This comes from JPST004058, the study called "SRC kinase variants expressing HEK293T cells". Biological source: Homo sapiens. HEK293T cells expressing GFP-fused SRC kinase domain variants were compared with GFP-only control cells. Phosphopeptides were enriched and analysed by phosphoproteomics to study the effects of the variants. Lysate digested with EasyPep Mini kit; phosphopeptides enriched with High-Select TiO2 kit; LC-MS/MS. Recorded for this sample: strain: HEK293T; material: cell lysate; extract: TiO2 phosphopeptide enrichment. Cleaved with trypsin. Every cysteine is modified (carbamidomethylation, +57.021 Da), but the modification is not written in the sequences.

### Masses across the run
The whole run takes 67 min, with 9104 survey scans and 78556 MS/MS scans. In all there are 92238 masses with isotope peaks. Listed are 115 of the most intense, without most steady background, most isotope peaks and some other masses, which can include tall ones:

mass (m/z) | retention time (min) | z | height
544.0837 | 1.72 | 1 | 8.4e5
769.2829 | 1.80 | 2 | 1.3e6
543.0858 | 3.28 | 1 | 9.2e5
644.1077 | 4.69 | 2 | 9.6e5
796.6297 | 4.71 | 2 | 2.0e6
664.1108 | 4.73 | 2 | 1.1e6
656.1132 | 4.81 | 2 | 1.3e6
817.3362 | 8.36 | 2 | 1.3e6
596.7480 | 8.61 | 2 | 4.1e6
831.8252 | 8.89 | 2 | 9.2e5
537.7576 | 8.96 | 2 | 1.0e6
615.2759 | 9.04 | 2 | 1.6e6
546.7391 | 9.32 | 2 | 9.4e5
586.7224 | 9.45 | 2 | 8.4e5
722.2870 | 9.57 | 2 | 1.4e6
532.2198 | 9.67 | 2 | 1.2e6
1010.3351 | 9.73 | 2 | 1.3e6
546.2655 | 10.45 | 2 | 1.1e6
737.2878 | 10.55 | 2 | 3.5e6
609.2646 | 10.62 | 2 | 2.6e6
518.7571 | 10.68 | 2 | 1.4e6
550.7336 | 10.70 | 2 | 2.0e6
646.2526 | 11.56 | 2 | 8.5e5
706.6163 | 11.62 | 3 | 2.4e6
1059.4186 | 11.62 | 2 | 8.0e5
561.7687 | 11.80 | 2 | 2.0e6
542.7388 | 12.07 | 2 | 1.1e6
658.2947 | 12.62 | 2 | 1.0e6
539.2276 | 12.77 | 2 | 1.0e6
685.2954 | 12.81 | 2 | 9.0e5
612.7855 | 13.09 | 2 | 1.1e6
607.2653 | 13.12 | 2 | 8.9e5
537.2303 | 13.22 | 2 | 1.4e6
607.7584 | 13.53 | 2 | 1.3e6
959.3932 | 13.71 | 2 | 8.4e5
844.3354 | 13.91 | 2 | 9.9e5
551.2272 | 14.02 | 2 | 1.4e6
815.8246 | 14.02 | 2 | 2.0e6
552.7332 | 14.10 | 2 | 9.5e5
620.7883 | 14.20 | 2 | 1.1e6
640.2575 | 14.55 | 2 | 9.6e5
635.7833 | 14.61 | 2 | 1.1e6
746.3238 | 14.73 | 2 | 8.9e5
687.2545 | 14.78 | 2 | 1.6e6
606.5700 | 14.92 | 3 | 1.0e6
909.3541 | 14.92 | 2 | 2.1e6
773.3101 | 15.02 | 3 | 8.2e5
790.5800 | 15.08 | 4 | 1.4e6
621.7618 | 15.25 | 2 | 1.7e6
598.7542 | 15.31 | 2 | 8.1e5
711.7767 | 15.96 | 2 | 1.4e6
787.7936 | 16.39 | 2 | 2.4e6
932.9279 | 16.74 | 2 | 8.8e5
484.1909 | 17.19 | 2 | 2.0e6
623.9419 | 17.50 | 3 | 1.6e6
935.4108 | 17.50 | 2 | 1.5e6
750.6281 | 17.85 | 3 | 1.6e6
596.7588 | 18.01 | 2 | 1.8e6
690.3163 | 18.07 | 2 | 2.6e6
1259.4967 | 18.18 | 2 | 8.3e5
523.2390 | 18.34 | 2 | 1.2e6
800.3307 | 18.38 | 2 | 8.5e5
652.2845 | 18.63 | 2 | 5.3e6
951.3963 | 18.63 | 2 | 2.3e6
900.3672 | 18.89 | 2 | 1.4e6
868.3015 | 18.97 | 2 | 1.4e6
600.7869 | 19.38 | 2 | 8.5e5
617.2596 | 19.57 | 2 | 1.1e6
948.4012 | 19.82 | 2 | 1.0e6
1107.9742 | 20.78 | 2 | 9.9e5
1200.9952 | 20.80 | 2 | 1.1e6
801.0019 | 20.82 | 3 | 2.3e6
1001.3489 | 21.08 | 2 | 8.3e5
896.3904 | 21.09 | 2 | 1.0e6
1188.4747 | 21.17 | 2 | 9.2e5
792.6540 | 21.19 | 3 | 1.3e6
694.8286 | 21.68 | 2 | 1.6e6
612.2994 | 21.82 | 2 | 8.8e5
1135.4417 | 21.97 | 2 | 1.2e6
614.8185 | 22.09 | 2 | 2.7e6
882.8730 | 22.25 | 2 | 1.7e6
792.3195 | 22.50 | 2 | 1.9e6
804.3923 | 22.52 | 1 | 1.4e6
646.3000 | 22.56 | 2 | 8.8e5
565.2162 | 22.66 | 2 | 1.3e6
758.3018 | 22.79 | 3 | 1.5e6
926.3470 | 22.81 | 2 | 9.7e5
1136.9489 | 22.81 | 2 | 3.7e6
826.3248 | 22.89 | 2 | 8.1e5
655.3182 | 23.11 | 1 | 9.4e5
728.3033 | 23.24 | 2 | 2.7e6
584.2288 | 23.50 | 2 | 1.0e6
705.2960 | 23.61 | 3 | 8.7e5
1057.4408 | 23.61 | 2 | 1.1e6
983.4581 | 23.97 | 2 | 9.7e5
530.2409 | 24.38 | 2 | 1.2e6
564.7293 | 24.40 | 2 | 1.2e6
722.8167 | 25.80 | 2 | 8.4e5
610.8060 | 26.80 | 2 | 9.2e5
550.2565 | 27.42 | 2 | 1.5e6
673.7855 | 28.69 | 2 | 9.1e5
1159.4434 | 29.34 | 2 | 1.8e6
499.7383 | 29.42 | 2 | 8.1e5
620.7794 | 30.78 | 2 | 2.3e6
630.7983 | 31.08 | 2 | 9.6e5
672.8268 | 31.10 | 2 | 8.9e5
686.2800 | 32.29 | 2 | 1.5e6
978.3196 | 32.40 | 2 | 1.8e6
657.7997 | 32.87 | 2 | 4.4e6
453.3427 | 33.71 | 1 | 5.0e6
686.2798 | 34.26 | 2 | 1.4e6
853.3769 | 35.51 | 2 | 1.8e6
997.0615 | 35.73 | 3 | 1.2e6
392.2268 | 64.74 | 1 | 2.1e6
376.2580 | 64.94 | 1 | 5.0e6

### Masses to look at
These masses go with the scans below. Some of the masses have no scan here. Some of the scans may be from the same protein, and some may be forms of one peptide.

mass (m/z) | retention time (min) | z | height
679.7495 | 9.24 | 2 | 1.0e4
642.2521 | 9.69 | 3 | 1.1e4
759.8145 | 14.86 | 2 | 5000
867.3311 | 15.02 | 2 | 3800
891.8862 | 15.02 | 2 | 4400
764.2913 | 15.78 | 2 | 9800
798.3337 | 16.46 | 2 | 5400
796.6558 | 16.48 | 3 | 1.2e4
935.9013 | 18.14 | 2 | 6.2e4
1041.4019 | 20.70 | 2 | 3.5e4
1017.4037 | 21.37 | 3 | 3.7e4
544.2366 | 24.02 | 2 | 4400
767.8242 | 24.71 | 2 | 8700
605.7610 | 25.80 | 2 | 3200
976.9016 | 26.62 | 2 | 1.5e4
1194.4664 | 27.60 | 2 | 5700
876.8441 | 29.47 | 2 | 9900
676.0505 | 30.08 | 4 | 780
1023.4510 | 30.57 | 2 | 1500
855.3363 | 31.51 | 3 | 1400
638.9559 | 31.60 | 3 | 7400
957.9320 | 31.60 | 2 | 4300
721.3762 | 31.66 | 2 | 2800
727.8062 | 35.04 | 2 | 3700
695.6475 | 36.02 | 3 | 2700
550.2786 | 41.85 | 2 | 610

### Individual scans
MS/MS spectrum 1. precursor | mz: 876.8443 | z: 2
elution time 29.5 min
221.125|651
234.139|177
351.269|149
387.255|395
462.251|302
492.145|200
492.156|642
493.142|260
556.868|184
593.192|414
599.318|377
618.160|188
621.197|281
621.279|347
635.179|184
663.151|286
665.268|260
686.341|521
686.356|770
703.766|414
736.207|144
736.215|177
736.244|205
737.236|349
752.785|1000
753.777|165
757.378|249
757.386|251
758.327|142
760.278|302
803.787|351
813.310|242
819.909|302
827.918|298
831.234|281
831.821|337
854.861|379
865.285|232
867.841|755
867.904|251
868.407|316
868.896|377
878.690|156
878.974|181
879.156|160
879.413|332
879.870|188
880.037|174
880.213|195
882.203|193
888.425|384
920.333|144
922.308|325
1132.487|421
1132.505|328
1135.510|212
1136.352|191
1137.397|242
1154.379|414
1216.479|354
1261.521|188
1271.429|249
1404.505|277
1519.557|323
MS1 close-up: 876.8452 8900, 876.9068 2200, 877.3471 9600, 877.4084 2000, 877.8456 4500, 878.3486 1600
Possible sequences:
#1 TFY[Phospho]EDEMASHLDSK | confident, 99%
Protein: A-kinase anchor protein 8-like (AKAP8L, Q9ULX6)
Labelled peaks: a2 221.125 | y4 462.251 | b3 492.156 | y5 599.318 | b4 621.197 | internal-FY[Phospho]ED 635.179 | y6 686.341 | b5 736.215 | y12++ 752.785 | y7 757.386 | b12++ 760.278 | b13++ 803.787 | prec-H2O++ 867.841 | y8 888.425 | y10 1132.487 | b9-H2O 1136.352 | b9 1154.379 | y11 1261.521 | b11 1404.505 | b12 1519.557

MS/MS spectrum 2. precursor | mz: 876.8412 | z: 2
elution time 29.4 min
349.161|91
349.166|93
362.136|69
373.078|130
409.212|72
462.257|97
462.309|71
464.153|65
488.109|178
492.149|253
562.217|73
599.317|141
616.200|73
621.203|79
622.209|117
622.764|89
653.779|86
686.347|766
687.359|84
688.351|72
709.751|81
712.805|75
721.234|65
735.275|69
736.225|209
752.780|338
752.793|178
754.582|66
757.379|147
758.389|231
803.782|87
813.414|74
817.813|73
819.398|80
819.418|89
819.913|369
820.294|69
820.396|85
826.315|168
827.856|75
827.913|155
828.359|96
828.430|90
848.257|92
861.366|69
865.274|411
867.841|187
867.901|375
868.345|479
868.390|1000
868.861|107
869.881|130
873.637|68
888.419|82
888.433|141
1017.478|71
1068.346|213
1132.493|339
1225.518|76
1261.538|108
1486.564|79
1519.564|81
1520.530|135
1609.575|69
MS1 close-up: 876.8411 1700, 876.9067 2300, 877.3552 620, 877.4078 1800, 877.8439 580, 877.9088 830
Same precursor as scan 1 and at about the same time. The peaks in common include that scan's y4, y5, y6, y7, y8, y10, y11 and y12++.
Possible sequences:
#1 TFY[Phospho]EDEMASHLDSK | confident, 99%
Protein: A-kinase anchor protein 8-like (AKAP8L, Q9ULX6)
Labelled peaks: y3 349.166 | internal-Y[Phospho]E 373.078 | y4 462.257 | a3 464.153 | internal-Y[Phospho]ED 488.109 | b3 492.149 | y5 599.317 | b4 621.203 | y11-NH3++ 622.764 | y6 686.347 | b5 736.225 | y12++ 752.793 | y7 757.379 | b13++ 803.782 | y13-NH3++ 817.813 | y13++ 826.315 | prec-H3PO4++ 827.856 | prec-H3PO4++ isotope 828.359 | b6 865.274 | prec-H2O++ 867.841 | prec-NH3++ 868.345 | y8 888.419 | y9 1017.478 | y10 1132.493 | y11 1261.538 | y12-H2O 1486.564 | b12 1519.564

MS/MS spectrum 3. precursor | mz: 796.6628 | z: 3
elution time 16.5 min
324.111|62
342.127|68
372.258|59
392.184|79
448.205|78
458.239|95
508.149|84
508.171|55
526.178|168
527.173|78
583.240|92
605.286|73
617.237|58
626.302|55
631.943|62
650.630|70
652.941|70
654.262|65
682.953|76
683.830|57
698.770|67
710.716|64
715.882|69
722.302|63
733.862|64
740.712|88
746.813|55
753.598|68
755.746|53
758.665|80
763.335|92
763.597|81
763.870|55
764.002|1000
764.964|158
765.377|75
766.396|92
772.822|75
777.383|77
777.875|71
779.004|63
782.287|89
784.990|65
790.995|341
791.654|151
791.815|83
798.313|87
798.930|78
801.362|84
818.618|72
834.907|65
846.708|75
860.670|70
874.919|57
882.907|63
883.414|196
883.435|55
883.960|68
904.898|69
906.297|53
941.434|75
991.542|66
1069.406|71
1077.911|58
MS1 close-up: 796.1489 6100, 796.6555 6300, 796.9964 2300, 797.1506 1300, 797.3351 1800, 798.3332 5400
Possible sequences:
#1 [Gln->pyro-Glu]-QTES[Phospho]DPDADRTTLNHADHSSK | leaning, 75%
#2 [Gln->pyro-Glu]-QT[Phospho]ESDPDADRTTLNHADHSSK | doubtful, 10%
Protein: EH domain-binding protein 1 (EHBP1, Q8NDI1)
Labelled peaks for the leading candidate: b3-H2O 324.111 | b3 342.127 | y8++ 448.205 | y4 458.239 | b5-H3PO4 526.178 | y18+++ 682.953 | y12++ 683.830 | y7-H2O 763.335 | prec-H3PO4+++ 764.002 | y16++ 882.907 | b19-NH3++ 1069.406 | b19++ 1077.911

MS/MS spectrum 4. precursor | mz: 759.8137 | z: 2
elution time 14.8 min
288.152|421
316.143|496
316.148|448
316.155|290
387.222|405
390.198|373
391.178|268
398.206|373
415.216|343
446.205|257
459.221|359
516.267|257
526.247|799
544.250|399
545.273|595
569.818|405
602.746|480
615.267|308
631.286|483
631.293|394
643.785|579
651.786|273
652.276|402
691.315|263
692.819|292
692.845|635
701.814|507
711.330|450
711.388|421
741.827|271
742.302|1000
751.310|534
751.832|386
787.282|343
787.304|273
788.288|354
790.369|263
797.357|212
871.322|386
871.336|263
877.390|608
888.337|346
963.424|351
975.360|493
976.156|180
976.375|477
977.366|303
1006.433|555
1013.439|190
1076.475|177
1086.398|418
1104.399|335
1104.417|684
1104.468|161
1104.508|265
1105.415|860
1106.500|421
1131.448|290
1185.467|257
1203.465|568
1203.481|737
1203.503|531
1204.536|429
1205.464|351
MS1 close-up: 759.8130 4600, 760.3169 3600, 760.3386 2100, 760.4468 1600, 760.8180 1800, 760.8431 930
Possible sequences:
#1 SEVVESTTES[Phospho]QDK | fairly confident, 95%
#2 SEVVESTT[Phospho]ESQDK | doubtful, 5%
Protein: Telomere-associated protein RIF1 (RIF1, Q5UIP0)
Labelled peaks for the leading candidate: a3 288.152 | b3 316.148 | a4 387.222 | y3 390.198 | b4 415.216 | y4-H3PO4 459.221 | b5-H2O 526.247 | b6 631.293 | y11++ 651.786 | prec-NH3++ 751.310 | y6 787.282 | y7-H3PO4 790.369 | y7-NH3 871.322 | y8-H3PO4 877.390 | y7 888.337 | y8 975.360 | y9-H3PO4 1006.433 | y9-H2O 1086.398 | y9 1104.417 | y9 isotope 1105.415 | y10-H2O 1185.467 | y10 1203.481

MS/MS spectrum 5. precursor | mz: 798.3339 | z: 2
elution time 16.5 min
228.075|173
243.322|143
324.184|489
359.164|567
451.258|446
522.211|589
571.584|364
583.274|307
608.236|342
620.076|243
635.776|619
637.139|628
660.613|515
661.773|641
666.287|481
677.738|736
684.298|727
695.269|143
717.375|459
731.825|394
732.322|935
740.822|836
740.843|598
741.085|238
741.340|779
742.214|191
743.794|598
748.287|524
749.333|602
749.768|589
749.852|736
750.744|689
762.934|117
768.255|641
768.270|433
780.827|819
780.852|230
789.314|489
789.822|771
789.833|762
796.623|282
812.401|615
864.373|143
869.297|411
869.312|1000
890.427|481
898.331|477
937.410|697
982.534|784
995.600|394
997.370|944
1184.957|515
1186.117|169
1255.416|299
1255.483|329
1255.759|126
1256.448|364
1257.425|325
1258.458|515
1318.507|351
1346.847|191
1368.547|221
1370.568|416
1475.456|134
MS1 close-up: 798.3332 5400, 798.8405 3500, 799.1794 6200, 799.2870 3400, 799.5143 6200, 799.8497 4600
Possible sequences:
#1 QVIEEQTTSHES[Phospho]Q | tentative, 50%
#2 QVIEEQTTS[Phospho]HESQ | doubtful, 30%
#3 QVIEEQTT[Phospho]SHESQ | doubtful, 10%
Protein: MAP kinase-activated protein kinase 5 (MAPKAPK5, Q8IW41)
Labelled peaks for the leading candidate: y11-H3PO4++ 635.776 | prec-H3PO4++ 749.333 | y6 768.255 | prec-H2O++ 789.314 | prec-NH3++ 789.822 | y7 869.297 | y8 997.370 | y11 1368.547

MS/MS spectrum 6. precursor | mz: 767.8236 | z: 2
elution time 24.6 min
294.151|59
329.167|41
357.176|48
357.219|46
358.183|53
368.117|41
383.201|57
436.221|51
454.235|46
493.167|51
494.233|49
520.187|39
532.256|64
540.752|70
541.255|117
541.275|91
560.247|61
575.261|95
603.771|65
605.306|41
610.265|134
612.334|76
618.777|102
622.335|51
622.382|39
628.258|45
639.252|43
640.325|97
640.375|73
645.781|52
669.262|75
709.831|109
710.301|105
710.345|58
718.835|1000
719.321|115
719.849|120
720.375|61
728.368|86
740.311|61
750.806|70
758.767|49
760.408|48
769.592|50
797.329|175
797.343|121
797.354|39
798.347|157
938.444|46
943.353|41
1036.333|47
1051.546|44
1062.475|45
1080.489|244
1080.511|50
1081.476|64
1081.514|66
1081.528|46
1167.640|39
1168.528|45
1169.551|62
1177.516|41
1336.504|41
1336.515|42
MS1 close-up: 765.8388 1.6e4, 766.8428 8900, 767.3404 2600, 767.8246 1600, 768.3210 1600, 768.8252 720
Possible sequences:
#1 SISS[Phospho]PSVSSETMDK | fairly confident, 90%
Protein: E3 SUMO-protein ligase RanBP2 (RANBP2, P49792)
Labelled peaks: b4-H3PO4 357.176 | b5-H3PO4 454.235 | y4 494.233 | y10++ 540.752 | b6-H3PO4 541.255 | y11-H3PO4++ 575.261 | y12-H3PO4++ 618.777 | b7-H3PO4 640.325 | y6 710.301 | prec-H3PO4++ 718.835 | y7 797.329 | y10-H2O 1062.475 | y10 1080.489

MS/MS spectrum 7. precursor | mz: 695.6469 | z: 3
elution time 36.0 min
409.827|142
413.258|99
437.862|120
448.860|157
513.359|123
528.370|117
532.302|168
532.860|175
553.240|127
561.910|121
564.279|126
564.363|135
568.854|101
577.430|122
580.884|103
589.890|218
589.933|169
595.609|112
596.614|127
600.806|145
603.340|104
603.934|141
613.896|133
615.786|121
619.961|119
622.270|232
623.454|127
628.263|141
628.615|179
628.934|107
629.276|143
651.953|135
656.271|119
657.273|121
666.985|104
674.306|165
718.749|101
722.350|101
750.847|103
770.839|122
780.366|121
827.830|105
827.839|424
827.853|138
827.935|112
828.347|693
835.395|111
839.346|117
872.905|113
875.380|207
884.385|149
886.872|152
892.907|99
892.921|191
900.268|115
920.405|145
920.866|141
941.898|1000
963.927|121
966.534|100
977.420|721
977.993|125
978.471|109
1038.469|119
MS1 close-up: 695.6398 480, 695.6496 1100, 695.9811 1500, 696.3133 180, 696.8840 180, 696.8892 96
Possible sequences:
#1 VETVKS[Phospho]DNKDDDIDIDAI | tentative, 50%
#2 VET[Phospho]VKSDNKDDDIDIDAI | doubtful, 35%
Protein: Eukaryotic translation initiation factor 5 (EIF5, P55010)
Labelled peaks for the leading candidate: b11++ 656.271 | b14++ 827.839 | b14++ isotope 828.347 | b15-H3PO4++ 835.395 | b7 839.346 | b15-H2O++ 875.380 | b15++ 884.385 | b16-H3PO4++ 892.907 | y16-NH3++ 920.405 | b16++ 941.898 | b17++ 977.420

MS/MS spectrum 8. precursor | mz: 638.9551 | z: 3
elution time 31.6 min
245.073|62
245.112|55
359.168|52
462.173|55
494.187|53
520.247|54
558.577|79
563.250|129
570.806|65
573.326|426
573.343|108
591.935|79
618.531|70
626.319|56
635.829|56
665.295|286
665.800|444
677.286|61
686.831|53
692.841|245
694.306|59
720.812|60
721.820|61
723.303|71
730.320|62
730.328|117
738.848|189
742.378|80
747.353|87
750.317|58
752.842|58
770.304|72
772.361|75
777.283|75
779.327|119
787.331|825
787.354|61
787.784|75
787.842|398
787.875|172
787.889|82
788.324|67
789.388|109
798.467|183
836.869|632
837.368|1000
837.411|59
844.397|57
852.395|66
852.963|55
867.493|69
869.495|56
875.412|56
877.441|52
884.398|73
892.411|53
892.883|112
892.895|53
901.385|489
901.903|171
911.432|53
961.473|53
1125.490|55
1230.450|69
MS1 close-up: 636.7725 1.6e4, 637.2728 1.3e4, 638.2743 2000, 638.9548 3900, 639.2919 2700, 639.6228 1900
Possible sequences:
#1 IEVDEGFCS[Phospho]PKPSEIK | confident, 99%
Protein: Mediator of RNA polymerase II transcription subunit 13 (MED13, Q9UHV7)
Labelled peaks: y9++ 563.250 | y5 573.326 | y11++ 665.295 | y11++ isotope 665.800 | y12-H2O++ 720.812 | y13++ 787.331 | y14-H3PO4++ 787.875 | y7 798.467 | y14++ 836.869 | y14++ isotope 837.368 | y15-H3PO4++ 852.395 | y8-H3PO4 867.493 | y15++ 901.385 | y9 1125.490

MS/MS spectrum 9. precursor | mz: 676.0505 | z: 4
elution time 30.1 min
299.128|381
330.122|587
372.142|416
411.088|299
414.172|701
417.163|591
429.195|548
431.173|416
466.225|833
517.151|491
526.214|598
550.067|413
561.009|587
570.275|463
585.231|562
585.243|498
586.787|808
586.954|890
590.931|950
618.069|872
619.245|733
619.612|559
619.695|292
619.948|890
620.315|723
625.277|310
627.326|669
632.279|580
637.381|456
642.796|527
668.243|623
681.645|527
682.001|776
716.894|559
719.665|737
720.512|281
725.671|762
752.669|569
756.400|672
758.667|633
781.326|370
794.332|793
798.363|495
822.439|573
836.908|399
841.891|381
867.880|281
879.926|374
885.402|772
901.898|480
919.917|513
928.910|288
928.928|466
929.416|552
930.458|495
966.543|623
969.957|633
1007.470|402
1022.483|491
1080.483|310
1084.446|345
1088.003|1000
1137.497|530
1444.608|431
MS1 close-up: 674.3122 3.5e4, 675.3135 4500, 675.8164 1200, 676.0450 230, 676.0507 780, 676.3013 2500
Possible sequences:
#1 EDALDDSVSSSSVHAS[Phospho]PLASS[Phospho]PVRK | doubtful, 35%
#2 EDALDDSVSSSSVHASPLAS[Phospho]S[Phospho]PVRK | doubtful, 15%
#3 EDALDDSVSSSS[Phospho]VHAS[Phospho]PLASSPVRK | doubtful, 15%
#4 EDALDDSVSSSSVHAS[Phospho]PLAS[Phospho]SPVRK | doubtful, 10%
Protein: E3 SUMO-protein ligase RanBP2 (RANBP2, P49792) (or a close relative), if the peptide is right
Labelled peaks for the leading candidate: b4 429.195 | b5-H2O 526.214 | y17+++ 619.612 | y17+++ isotope 619.948 | y19+++ 681.645 | y14++ 798.363 | y15++ 841.891 | y17-H3PO4++ 879.926 | y16++ 885.402 | y17-H2O++ 919.917 | y17++ 928.910 | y17++ isotope 929.416 | y18-NH3++ 969.957 | y21-H3PO4++ 1088.003

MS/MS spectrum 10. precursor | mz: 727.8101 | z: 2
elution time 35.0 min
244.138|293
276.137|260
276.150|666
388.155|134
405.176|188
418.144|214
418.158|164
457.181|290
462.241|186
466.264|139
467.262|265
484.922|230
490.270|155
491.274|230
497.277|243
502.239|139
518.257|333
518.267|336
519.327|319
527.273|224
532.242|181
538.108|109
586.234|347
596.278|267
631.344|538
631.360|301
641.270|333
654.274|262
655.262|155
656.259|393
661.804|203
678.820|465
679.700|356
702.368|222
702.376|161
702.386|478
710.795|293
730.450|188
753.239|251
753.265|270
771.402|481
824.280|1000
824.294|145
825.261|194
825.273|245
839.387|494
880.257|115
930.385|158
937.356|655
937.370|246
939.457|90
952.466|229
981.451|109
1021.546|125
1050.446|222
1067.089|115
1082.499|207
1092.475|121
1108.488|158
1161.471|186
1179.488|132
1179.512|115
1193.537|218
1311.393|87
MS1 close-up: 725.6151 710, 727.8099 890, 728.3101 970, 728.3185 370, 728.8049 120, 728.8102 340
Possible sequences:
#1 FQELLAS[Phospho]PAY[Phospho]R | confident, 99%
Protein: Ribosome biogenesis protein SLX9 homolog (SLX9, Q9NSI2)
Labelled peaks: b2 276.137 | b3-NH3 388.155 | b3 405.176 | y2 418.144 | b4 518.257 | y4 586.234 | b5 631.344 | y10++ 654.274 | y5-H3PO4 655.262 | prec-H3PO4++ 678.820 | b6 702.386 | y5 753.239 | b7-H3PO4 771.402 | y6 824.280 | y7-H3PO4 839.387 | y7 937.356 | y8-H3PO4 952.466 | y8 1050.446 | y9-H2O 1161.471 | y9 1179.488

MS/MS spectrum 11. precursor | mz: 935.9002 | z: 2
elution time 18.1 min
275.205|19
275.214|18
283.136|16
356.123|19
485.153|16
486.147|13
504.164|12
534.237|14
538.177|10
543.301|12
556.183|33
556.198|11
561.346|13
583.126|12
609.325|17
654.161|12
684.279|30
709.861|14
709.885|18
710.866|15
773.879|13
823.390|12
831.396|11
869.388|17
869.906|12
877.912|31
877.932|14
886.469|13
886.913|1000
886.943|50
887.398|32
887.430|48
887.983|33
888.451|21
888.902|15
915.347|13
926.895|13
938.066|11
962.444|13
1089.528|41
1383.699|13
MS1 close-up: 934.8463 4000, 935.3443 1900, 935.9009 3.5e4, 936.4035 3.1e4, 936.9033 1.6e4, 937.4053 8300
Possible sequences:
#1 ADAISS[Phospho]IGTS[Phospho]GLTDM[Oxidation]KK | doubtful, 10%
#2 ADAIS[Phospho]SIGTS[Phospho]GLTDM[Oxidation]KK | doubtful, 10%
#3 ADAISS[Phospho]IGTSGLT[Phospho]DM[Oxidation]KK | doubtful, 5%
#4 ADAIS[Phospho]SIGTSGLT[Phospho]DM[Oxidation]KK | doubtful, 5%
Protein: Coiled-coil and C2 domain-containing protein 2A (CC2D2A, Q9P2K1), if the peptide is right
Labelled peaks for the leading candidate: y2 275.205 | prec-H3PO4++ 886.913 | prec-H2O++ 926.895

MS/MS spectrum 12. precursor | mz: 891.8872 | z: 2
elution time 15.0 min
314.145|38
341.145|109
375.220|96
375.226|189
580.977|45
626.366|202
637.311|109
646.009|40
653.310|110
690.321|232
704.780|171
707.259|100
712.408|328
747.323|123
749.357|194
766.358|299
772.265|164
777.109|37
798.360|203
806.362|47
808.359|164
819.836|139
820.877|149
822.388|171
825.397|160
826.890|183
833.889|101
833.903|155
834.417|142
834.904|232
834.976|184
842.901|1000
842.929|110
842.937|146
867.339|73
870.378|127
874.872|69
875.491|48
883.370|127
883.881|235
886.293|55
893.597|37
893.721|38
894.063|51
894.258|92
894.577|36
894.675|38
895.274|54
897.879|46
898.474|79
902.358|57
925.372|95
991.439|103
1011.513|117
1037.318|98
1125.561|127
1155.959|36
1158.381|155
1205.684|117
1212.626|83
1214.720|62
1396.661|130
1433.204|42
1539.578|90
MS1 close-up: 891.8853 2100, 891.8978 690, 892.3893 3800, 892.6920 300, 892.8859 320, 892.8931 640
Possible sequences:
#1 TSTSNS[Phospho]NNNASLHEVK | tentative, 40%
#2 TSTS[Phospho]NSNNNASLHEVK | doubtful, 30%
#3 TS[Phospho]TSNSNNNASLHEVK | doubtful, 5%
Protein: Girdin (CCDC88A, Q3V6T2), if the peptide is right
Labelled peaks for the leading candidate: y3 375.226 | b13++ 704.780 | y6 712.408 | y13++ 747.323 | b7 772.265 | prec-H3PO4++ 842.901 | prec-NH3++ 883.370 | b8 886.293 | b9-H3PO4 902.358 | y9 1011.513 | y10 1125.561

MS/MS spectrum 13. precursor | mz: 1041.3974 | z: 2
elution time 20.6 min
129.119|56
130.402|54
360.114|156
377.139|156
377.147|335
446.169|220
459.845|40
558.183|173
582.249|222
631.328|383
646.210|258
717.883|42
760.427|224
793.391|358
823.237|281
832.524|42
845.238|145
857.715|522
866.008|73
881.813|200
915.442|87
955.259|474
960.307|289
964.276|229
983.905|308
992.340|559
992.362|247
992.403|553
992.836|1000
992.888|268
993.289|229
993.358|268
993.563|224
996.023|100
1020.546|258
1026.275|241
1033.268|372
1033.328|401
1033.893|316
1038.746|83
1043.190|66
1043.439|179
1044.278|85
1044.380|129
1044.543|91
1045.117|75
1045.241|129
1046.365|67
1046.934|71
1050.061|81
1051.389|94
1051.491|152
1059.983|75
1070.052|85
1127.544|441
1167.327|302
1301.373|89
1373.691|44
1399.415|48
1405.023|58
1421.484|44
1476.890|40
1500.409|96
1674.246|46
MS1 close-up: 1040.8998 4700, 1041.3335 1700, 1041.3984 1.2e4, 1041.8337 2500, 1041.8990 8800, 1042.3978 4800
Possible sequences:
#1 S[Phospho]HS[Phospho]PSSPDPDTPSPVGDSR | doubtful, 25%
#2 S[Phospho]HSPS[Phospho]SPDPDTPSPVGDSR | doubtful, 15%
#3 S[Phospho]HSPSS[Phospho]PDPDTPSPVGDSR | doubtful, 15%
Protein: Stromal interaction molecule 1 (STIM1, Q13586), if the peptide is right
Labelled peaks for the leading candidate: y9 915.442 | b8 955.259 | prec-H3PO4++ 992.403 | y11 1127.544 | b10 1167.327

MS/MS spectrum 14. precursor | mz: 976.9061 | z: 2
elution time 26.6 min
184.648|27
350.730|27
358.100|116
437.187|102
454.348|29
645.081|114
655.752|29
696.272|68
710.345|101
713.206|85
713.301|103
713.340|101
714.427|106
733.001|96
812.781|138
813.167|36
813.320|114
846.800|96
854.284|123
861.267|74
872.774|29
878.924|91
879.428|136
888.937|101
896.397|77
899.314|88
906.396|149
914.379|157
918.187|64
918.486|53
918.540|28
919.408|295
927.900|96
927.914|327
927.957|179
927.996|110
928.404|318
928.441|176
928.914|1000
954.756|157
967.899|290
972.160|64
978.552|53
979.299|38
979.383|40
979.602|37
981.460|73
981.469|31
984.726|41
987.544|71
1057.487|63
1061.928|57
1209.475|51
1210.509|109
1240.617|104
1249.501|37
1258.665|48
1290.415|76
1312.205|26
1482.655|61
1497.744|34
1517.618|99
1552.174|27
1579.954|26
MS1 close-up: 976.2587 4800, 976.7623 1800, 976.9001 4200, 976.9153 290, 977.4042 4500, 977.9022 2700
Possible sequences:
#1 ATS[Phospho]EEDVSIKS[Phospho]PICEK | tentative, 50%
#2 AT[Phospho]SEEDVSIKS[Phospho]PICEK | tentative, 40%
Protein: Telomere-associated protein RIF1 (RIF1, Q5UIP0)
Labelled peaks for the leading candidate: b6 713.206 | y6 813.320 | b8 899.314 | prec-H3PO4++ 927.914 | prec-H2O++ 967.899 | y10 1240.617 | b13 1517.618

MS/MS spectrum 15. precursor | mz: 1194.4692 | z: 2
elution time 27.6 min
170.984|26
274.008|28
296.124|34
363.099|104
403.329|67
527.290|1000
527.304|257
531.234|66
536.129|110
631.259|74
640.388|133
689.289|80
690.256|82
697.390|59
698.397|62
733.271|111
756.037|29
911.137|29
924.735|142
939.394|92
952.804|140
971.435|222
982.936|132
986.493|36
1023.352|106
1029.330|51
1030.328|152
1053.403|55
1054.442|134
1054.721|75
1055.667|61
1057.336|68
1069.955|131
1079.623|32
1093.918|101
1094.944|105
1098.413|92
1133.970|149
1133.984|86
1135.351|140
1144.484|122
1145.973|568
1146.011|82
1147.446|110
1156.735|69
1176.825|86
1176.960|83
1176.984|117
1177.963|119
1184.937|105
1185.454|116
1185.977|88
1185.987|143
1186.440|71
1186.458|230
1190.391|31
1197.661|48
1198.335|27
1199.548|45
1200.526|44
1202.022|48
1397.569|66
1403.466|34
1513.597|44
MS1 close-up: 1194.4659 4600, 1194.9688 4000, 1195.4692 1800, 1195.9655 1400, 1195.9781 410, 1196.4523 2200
Possible sequences:
#1 SNCLGTDEDS[Phospho]QDSSDGIPSAPR | doubtful, 35%
#2 S[Phospho]NCLGTDEDSQDSSDGIPSAPR | doubtful, 10%
#3 SNCLGTDEDSQDS[Phospho]SDGIPSAPR | doubtful, 5%
#4 SNCLGTDEDSQDSS[Phospho]DGIPSAPR | doubtful, 5%
Protein: Histone acetyltransferase KAT5 (KAT5, Q92993), if the peptide is right
Labelled peaks for the leading candidate: y5 527.290 | y6 640.388 | y7 697.390 | y10 986.493 | y20++ 1093.918 | prec-H2O++ 1185.454 | prec-NH3++ 1185.977

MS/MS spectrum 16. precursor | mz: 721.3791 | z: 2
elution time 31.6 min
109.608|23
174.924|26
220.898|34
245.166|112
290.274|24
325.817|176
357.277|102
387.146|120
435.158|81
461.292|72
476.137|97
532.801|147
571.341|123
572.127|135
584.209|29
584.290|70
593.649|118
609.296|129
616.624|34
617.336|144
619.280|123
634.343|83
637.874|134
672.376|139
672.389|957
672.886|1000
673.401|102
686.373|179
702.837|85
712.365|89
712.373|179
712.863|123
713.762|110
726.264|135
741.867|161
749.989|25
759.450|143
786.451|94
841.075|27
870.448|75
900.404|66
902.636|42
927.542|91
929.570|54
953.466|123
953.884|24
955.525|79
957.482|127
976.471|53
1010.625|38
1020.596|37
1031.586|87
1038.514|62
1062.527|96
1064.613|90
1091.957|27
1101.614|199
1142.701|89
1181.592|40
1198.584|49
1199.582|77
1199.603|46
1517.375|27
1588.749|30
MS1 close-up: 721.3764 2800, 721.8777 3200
Possible sequences:
#1 S[Phospho]PLHIKDDVLPK | confident, 98%
Protein: Telomere-associated protein RIF1 (RIF1, Q5UIP0)
Labelled peaks: y9++ 532.801 | y5 571.341 | y11++ 637.874 | prec-H3PO4++ 672.389 | prec-H3PO4++ isotope 672.886 | y6 686.373 | prec-H2O++ 712.373 | prec-NH3++ 712.863 | y8 927.542 | y9 1064.613 | b10 1198.584

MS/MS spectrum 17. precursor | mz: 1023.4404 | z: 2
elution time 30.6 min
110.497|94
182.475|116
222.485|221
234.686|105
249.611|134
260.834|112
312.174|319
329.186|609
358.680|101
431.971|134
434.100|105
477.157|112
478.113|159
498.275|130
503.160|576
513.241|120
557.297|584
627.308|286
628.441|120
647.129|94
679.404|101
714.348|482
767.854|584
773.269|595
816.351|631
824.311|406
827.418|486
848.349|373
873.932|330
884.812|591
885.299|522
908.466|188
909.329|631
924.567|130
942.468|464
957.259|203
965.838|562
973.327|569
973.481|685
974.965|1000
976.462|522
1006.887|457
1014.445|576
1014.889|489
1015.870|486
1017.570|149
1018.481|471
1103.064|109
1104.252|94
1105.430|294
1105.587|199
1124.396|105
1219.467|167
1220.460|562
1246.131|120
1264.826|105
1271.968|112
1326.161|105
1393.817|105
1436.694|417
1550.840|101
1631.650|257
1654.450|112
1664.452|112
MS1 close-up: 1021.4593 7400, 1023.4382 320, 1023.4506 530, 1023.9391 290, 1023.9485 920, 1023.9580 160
Possible sequences:
#1 SQSLPNSLDY[Phospho]TQTSDPGR | doubtful, 30%
#2 SQSLPNSLDYTQTS[Phospho]DPGR | doubtful, 20%
#3 SQSLPNSLDYT[Phospho]QTSDPGR | doubtful, 5%
Protein: Regulator of microtubule dynamics protein 3 (RMDN3, Q96TC7), if the peptide is right
Labelled peaks for the leading candidate: y5-H2O 513.241 | b6 627.308 | b7 714.348 | b8 827.418 | b9 942.468 | prec-H2O++ 1014.445 | y10 1219.467

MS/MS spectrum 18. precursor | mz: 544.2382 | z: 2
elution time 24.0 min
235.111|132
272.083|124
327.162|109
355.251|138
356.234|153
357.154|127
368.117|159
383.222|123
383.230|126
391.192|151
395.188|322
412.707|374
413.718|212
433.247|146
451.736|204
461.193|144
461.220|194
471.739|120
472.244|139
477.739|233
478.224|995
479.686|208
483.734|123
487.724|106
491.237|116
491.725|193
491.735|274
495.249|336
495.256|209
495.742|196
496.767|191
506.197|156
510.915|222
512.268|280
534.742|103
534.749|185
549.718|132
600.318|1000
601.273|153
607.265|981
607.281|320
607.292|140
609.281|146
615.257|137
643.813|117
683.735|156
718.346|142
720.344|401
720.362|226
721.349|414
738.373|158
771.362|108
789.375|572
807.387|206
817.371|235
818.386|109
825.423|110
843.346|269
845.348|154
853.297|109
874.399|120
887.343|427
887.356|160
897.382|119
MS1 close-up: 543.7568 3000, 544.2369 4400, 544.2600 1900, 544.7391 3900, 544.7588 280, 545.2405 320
Possible sequences:
#1 SLS[Phospho]LESTDR | confident, 98%
Protein: Serine/threonine-protein kinase MRCK alpha (CDC42BPA, Q5VT25)
Labelled peaks: b3 368.117 | b4-H3PO4 383.230 | y3 391.192 | y7-H3PO4++ 395.188 | y8-H3PO4++ 451.736 | y4-NH3 461.193 | y4 478.224 | y8-H2O++ 491.725 | prec-H3PO4++ 495.249 | b5-H3PO4 512.268 | y5 607.265 | y6 720.344 | y7-H3PO4 789.375 | y7 887.356

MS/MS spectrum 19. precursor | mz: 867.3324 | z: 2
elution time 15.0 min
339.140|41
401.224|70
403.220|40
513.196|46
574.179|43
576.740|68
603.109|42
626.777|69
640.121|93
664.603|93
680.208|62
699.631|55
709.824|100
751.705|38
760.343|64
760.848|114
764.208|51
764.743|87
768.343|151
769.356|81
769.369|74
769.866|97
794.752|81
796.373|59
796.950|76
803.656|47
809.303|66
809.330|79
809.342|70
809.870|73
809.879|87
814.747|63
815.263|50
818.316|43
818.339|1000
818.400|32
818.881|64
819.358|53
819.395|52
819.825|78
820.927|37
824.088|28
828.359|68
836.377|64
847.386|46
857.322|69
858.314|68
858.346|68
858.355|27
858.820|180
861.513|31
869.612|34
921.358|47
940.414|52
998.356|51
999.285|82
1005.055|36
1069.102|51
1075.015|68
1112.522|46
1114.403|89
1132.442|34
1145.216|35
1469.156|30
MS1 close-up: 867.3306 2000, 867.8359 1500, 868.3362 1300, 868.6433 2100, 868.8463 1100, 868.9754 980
Possible sequences:
#1 HSNSSS[Phospho]GSLTNT[Phospho]PER | doubtful, 25%
#2 HSNS[Phospho]SSGSLTNT[Phospho]PER | doubtful, 20%
#3 HSNSS[Phospho]SGSLTNT[Phospho]PER | doubtful, 10%
#4 HSNSSSGS[Phospho]LTNT[Phospho]PER | doubtful, 10%
Protein: Hippocampus abundant transcript-like protein 1 (MFSD14B, Q5SR56), if the peptide is right
Labelled peaks for the leading candidate: b3 339.140 | b5 513.196 | b6 680.208 | prec-H3PO4++ 818.339 | prec-H2O++ 858.314 | prec-NH3++ 858.820 | b10-H3PO4 940.414

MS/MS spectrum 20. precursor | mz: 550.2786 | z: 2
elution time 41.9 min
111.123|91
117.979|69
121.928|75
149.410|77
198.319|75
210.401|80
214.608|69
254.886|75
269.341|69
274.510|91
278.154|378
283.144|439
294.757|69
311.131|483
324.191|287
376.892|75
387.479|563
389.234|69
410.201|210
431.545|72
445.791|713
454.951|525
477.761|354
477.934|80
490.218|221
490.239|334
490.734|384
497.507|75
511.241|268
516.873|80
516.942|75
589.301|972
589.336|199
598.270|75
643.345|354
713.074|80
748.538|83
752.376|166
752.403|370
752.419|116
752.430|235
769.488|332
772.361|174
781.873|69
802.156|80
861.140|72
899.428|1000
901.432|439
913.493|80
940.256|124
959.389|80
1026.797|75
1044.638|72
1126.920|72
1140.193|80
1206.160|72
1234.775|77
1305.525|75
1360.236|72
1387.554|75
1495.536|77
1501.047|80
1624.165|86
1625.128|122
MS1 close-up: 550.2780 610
Possible sequences: no reliable match

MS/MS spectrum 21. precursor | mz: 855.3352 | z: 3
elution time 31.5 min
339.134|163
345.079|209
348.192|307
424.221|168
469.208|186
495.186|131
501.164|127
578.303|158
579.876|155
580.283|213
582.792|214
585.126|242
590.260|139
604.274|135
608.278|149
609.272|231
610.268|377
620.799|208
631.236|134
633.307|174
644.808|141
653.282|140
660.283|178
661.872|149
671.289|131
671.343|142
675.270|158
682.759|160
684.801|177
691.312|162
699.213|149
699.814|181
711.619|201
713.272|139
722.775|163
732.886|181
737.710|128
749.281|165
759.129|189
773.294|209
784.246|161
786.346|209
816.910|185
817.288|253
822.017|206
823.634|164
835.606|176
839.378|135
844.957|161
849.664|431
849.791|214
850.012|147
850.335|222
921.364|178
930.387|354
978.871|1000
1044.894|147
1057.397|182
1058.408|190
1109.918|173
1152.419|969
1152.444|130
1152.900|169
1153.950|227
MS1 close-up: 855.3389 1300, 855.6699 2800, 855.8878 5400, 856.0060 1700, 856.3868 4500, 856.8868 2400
Possible sequences:
#1 IFSEMPEGESAQHS[Phospho]DGESDFER | tentative, 50%
Protein: Zinc finger and SCAN domain-containing protein 2 (ZSCAN2, Q7Z7L9), if the peptide is right
Labelled peaks: b3 348.192 | a5 580.283 | b5-H2O 590.260 | b5 608.278 | y5 653.282 | prec-NH3+++ 849.664 | y17++ 978.871 | b19++ 1057.397 | y20++ 1152.419

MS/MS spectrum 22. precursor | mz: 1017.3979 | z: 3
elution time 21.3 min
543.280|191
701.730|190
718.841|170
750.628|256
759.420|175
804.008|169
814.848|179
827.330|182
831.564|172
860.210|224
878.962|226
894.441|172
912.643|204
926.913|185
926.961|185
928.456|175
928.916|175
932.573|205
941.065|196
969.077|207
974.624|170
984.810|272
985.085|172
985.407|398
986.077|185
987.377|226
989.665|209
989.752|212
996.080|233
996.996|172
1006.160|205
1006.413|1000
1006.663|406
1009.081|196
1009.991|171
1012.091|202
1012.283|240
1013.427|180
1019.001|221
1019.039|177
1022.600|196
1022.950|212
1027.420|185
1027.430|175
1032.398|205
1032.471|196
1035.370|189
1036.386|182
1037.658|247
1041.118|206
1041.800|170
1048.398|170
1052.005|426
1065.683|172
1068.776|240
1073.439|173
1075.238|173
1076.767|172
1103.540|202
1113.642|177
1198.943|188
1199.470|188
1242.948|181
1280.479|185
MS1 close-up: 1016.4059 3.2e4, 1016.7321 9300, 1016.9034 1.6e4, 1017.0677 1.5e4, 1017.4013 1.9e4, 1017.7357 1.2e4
Possible sequences:
#1 ASHPTAESSSEQGASEADIDSDSGYCS[Phospho]PK | doubtful, 15%
#2 DCDLQEDVEACY[Phospho]NCGRGGHIAKDCK | doubtful, 10%
#3 ASHPTAESSSEQGASEADIDS[Phospho]DSGYCSPK | doubtful, 10%
#4 ASHPTAESSSEQGASEADIDSDSGY[Phospho]CSPK | doubtful, 5%
Protein: Selenocysteine insertion sequence-binding protein 2-like (SECISBP2L, Q93073), if the peptide is right
Labelled peaks for the leading candidate: y19++ 1048.398

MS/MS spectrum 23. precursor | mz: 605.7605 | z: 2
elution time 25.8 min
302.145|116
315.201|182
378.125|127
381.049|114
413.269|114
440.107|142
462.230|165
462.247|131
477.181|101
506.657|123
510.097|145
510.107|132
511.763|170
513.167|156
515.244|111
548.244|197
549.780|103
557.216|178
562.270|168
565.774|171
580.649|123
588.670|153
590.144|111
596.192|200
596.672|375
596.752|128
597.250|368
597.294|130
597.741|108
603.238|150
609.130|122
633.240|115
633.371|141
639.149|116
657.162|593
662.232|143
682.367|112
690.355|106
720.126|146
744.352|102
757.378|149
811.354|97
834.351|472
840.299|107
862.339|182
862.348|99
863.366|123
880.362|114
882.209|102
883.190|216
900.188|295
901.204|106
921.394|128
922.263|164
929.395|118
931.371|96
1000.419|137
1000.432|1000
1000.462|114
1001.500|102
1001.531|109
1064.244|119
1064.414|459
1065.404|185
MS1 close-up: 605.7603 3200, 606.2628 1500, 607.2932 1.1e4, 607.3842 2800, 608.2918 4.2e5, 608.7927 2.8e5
Possible sequences:
#1 DRY[Phospho]FSLSDK | confident, 99%
Protein: Zinc finger and BTB domain-containing protein 8A (ZBTB8A, Q96BR9)
Labelled peaks: y4 462.247 | y8++ 548.244 | prec-H2O++ 596.752 | prec-NH3++ 597.250 | b4 662.232 | a6 834.351 | b6 862.348 | b7-H2O 931.371 | b8 1064.414

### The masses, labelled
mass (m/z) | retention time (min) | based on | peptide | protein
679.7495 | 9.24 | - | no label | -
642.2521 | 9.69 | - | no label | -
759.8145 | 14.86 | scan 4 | SEVVESTTES[Phospho]QDK (site uncertain) | RIF1
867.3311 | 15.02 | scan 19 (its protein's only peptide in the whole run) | HSNSSS[Phospho]GSLTNT[Phospho]PER (only a guess) | MFSD14B, if the peptide is right (rests on one peptide)
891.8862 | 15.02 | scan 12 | TSTSNS[Phospho]NNNASLHEVK (only a guess) | CCDC88A, if the peptide is right
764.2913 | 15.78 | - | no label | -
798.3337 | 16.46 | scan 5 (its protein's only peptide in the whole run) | QVIEEQTTSHES[Phospho]Q (site uncertain) | MAPKAPK5 (rests on one peptide)
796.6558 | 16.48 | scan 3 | [Gln->pyro-Glu]-QTES[Phospho]DPDADRTTLNHADHSSK (site uncertain) | EHBP1
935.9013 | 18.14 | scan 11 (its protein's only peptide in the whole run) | ADAISS[Phospho]IGTS[Phospho]GLTDM[Oxidation]KK (only a guess) | CC2D2A, if the peptide is right (rests on one peptide)
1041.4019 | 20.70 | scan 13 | S[Phospho]HS[Phospho]PSSPDPDTPSPVGDSR (only a guess) | STIM1, if the peptide is right
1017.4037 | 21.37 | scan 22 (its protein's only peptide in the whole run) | ASHPTAESSSEQGASEADIDSDSGYCS[Phospho]PK (only a guess) | SECISBP2L, if the peptide is right (rests on one peptide)
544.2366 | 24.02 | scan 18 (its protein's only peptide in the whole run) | SLS[Phospho]LESTDR | CDC42BPA (rests on one peptide)
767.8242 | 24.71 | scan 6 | SISS[Phospho]PSVSSETMDK | RANBP2
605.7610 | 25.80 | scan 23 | DRY[Phospho]FSLSDK | ZBTB8A
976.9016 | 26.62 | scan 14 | ATS[Phospho]EEDVSIKS[Phospho]PICEK (site uncertain) | RIF1
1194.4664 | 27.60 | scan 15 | SNCLGTDEDS[Phospho]QDSSDGIPSAPR (only a guess) | KAT5, if the peptide is right
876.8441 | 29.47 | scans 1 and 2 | TFY[Phospho]EDEMASHLDSK | AKAP8L
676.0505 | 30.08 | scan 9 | EDALDDSVSSSSVHAS[Phospho]PLASS[Phospho]PVRK (only a guess) | RANBP2 (or a close relative), if the peptide is right
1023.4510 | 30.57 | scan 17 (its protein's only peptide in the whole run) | SQSLPNSLDY[Phospho]TQTSDPGR (only a guess) | RMDN3, if the peptide is right (rests on one peptide)
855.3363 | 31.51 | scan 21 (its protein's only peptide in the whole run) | IFSEMPEGESAQHS[Phospho]DGESDFER (uncertain) | ZSCAN2, if the peptide is right (rests on one peptide)
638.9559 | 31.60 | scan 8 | IEVDEGFCS[Phospho]PKPSEIK | MED13
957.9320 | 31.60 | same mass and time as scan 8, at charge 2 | IEVDEGFCS[Phospho]PKPSEIK | MED13
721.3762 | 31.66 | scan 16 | S[Phospho]PLHIKDDVLPK | RIF1
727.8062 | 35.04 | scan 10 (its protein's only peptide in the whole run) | FQELLAS[Phospho]PAY[Phospho]R | SLX9 (rests on one peptide)
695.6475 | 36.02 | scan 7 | VETVKS[Phospho]DNKDDDIDIDAI (site uncertain) | EIF5
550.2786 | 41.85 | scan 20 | no label | -

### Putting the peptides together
- Scans 4, 14 and 16: 3 peptides of Telomere-associated protein RIF1 (RIF1, Q5UIP0). These scans cover residues 1422-1434, 1454-1465 and 1606-1621 of its 2472 residues.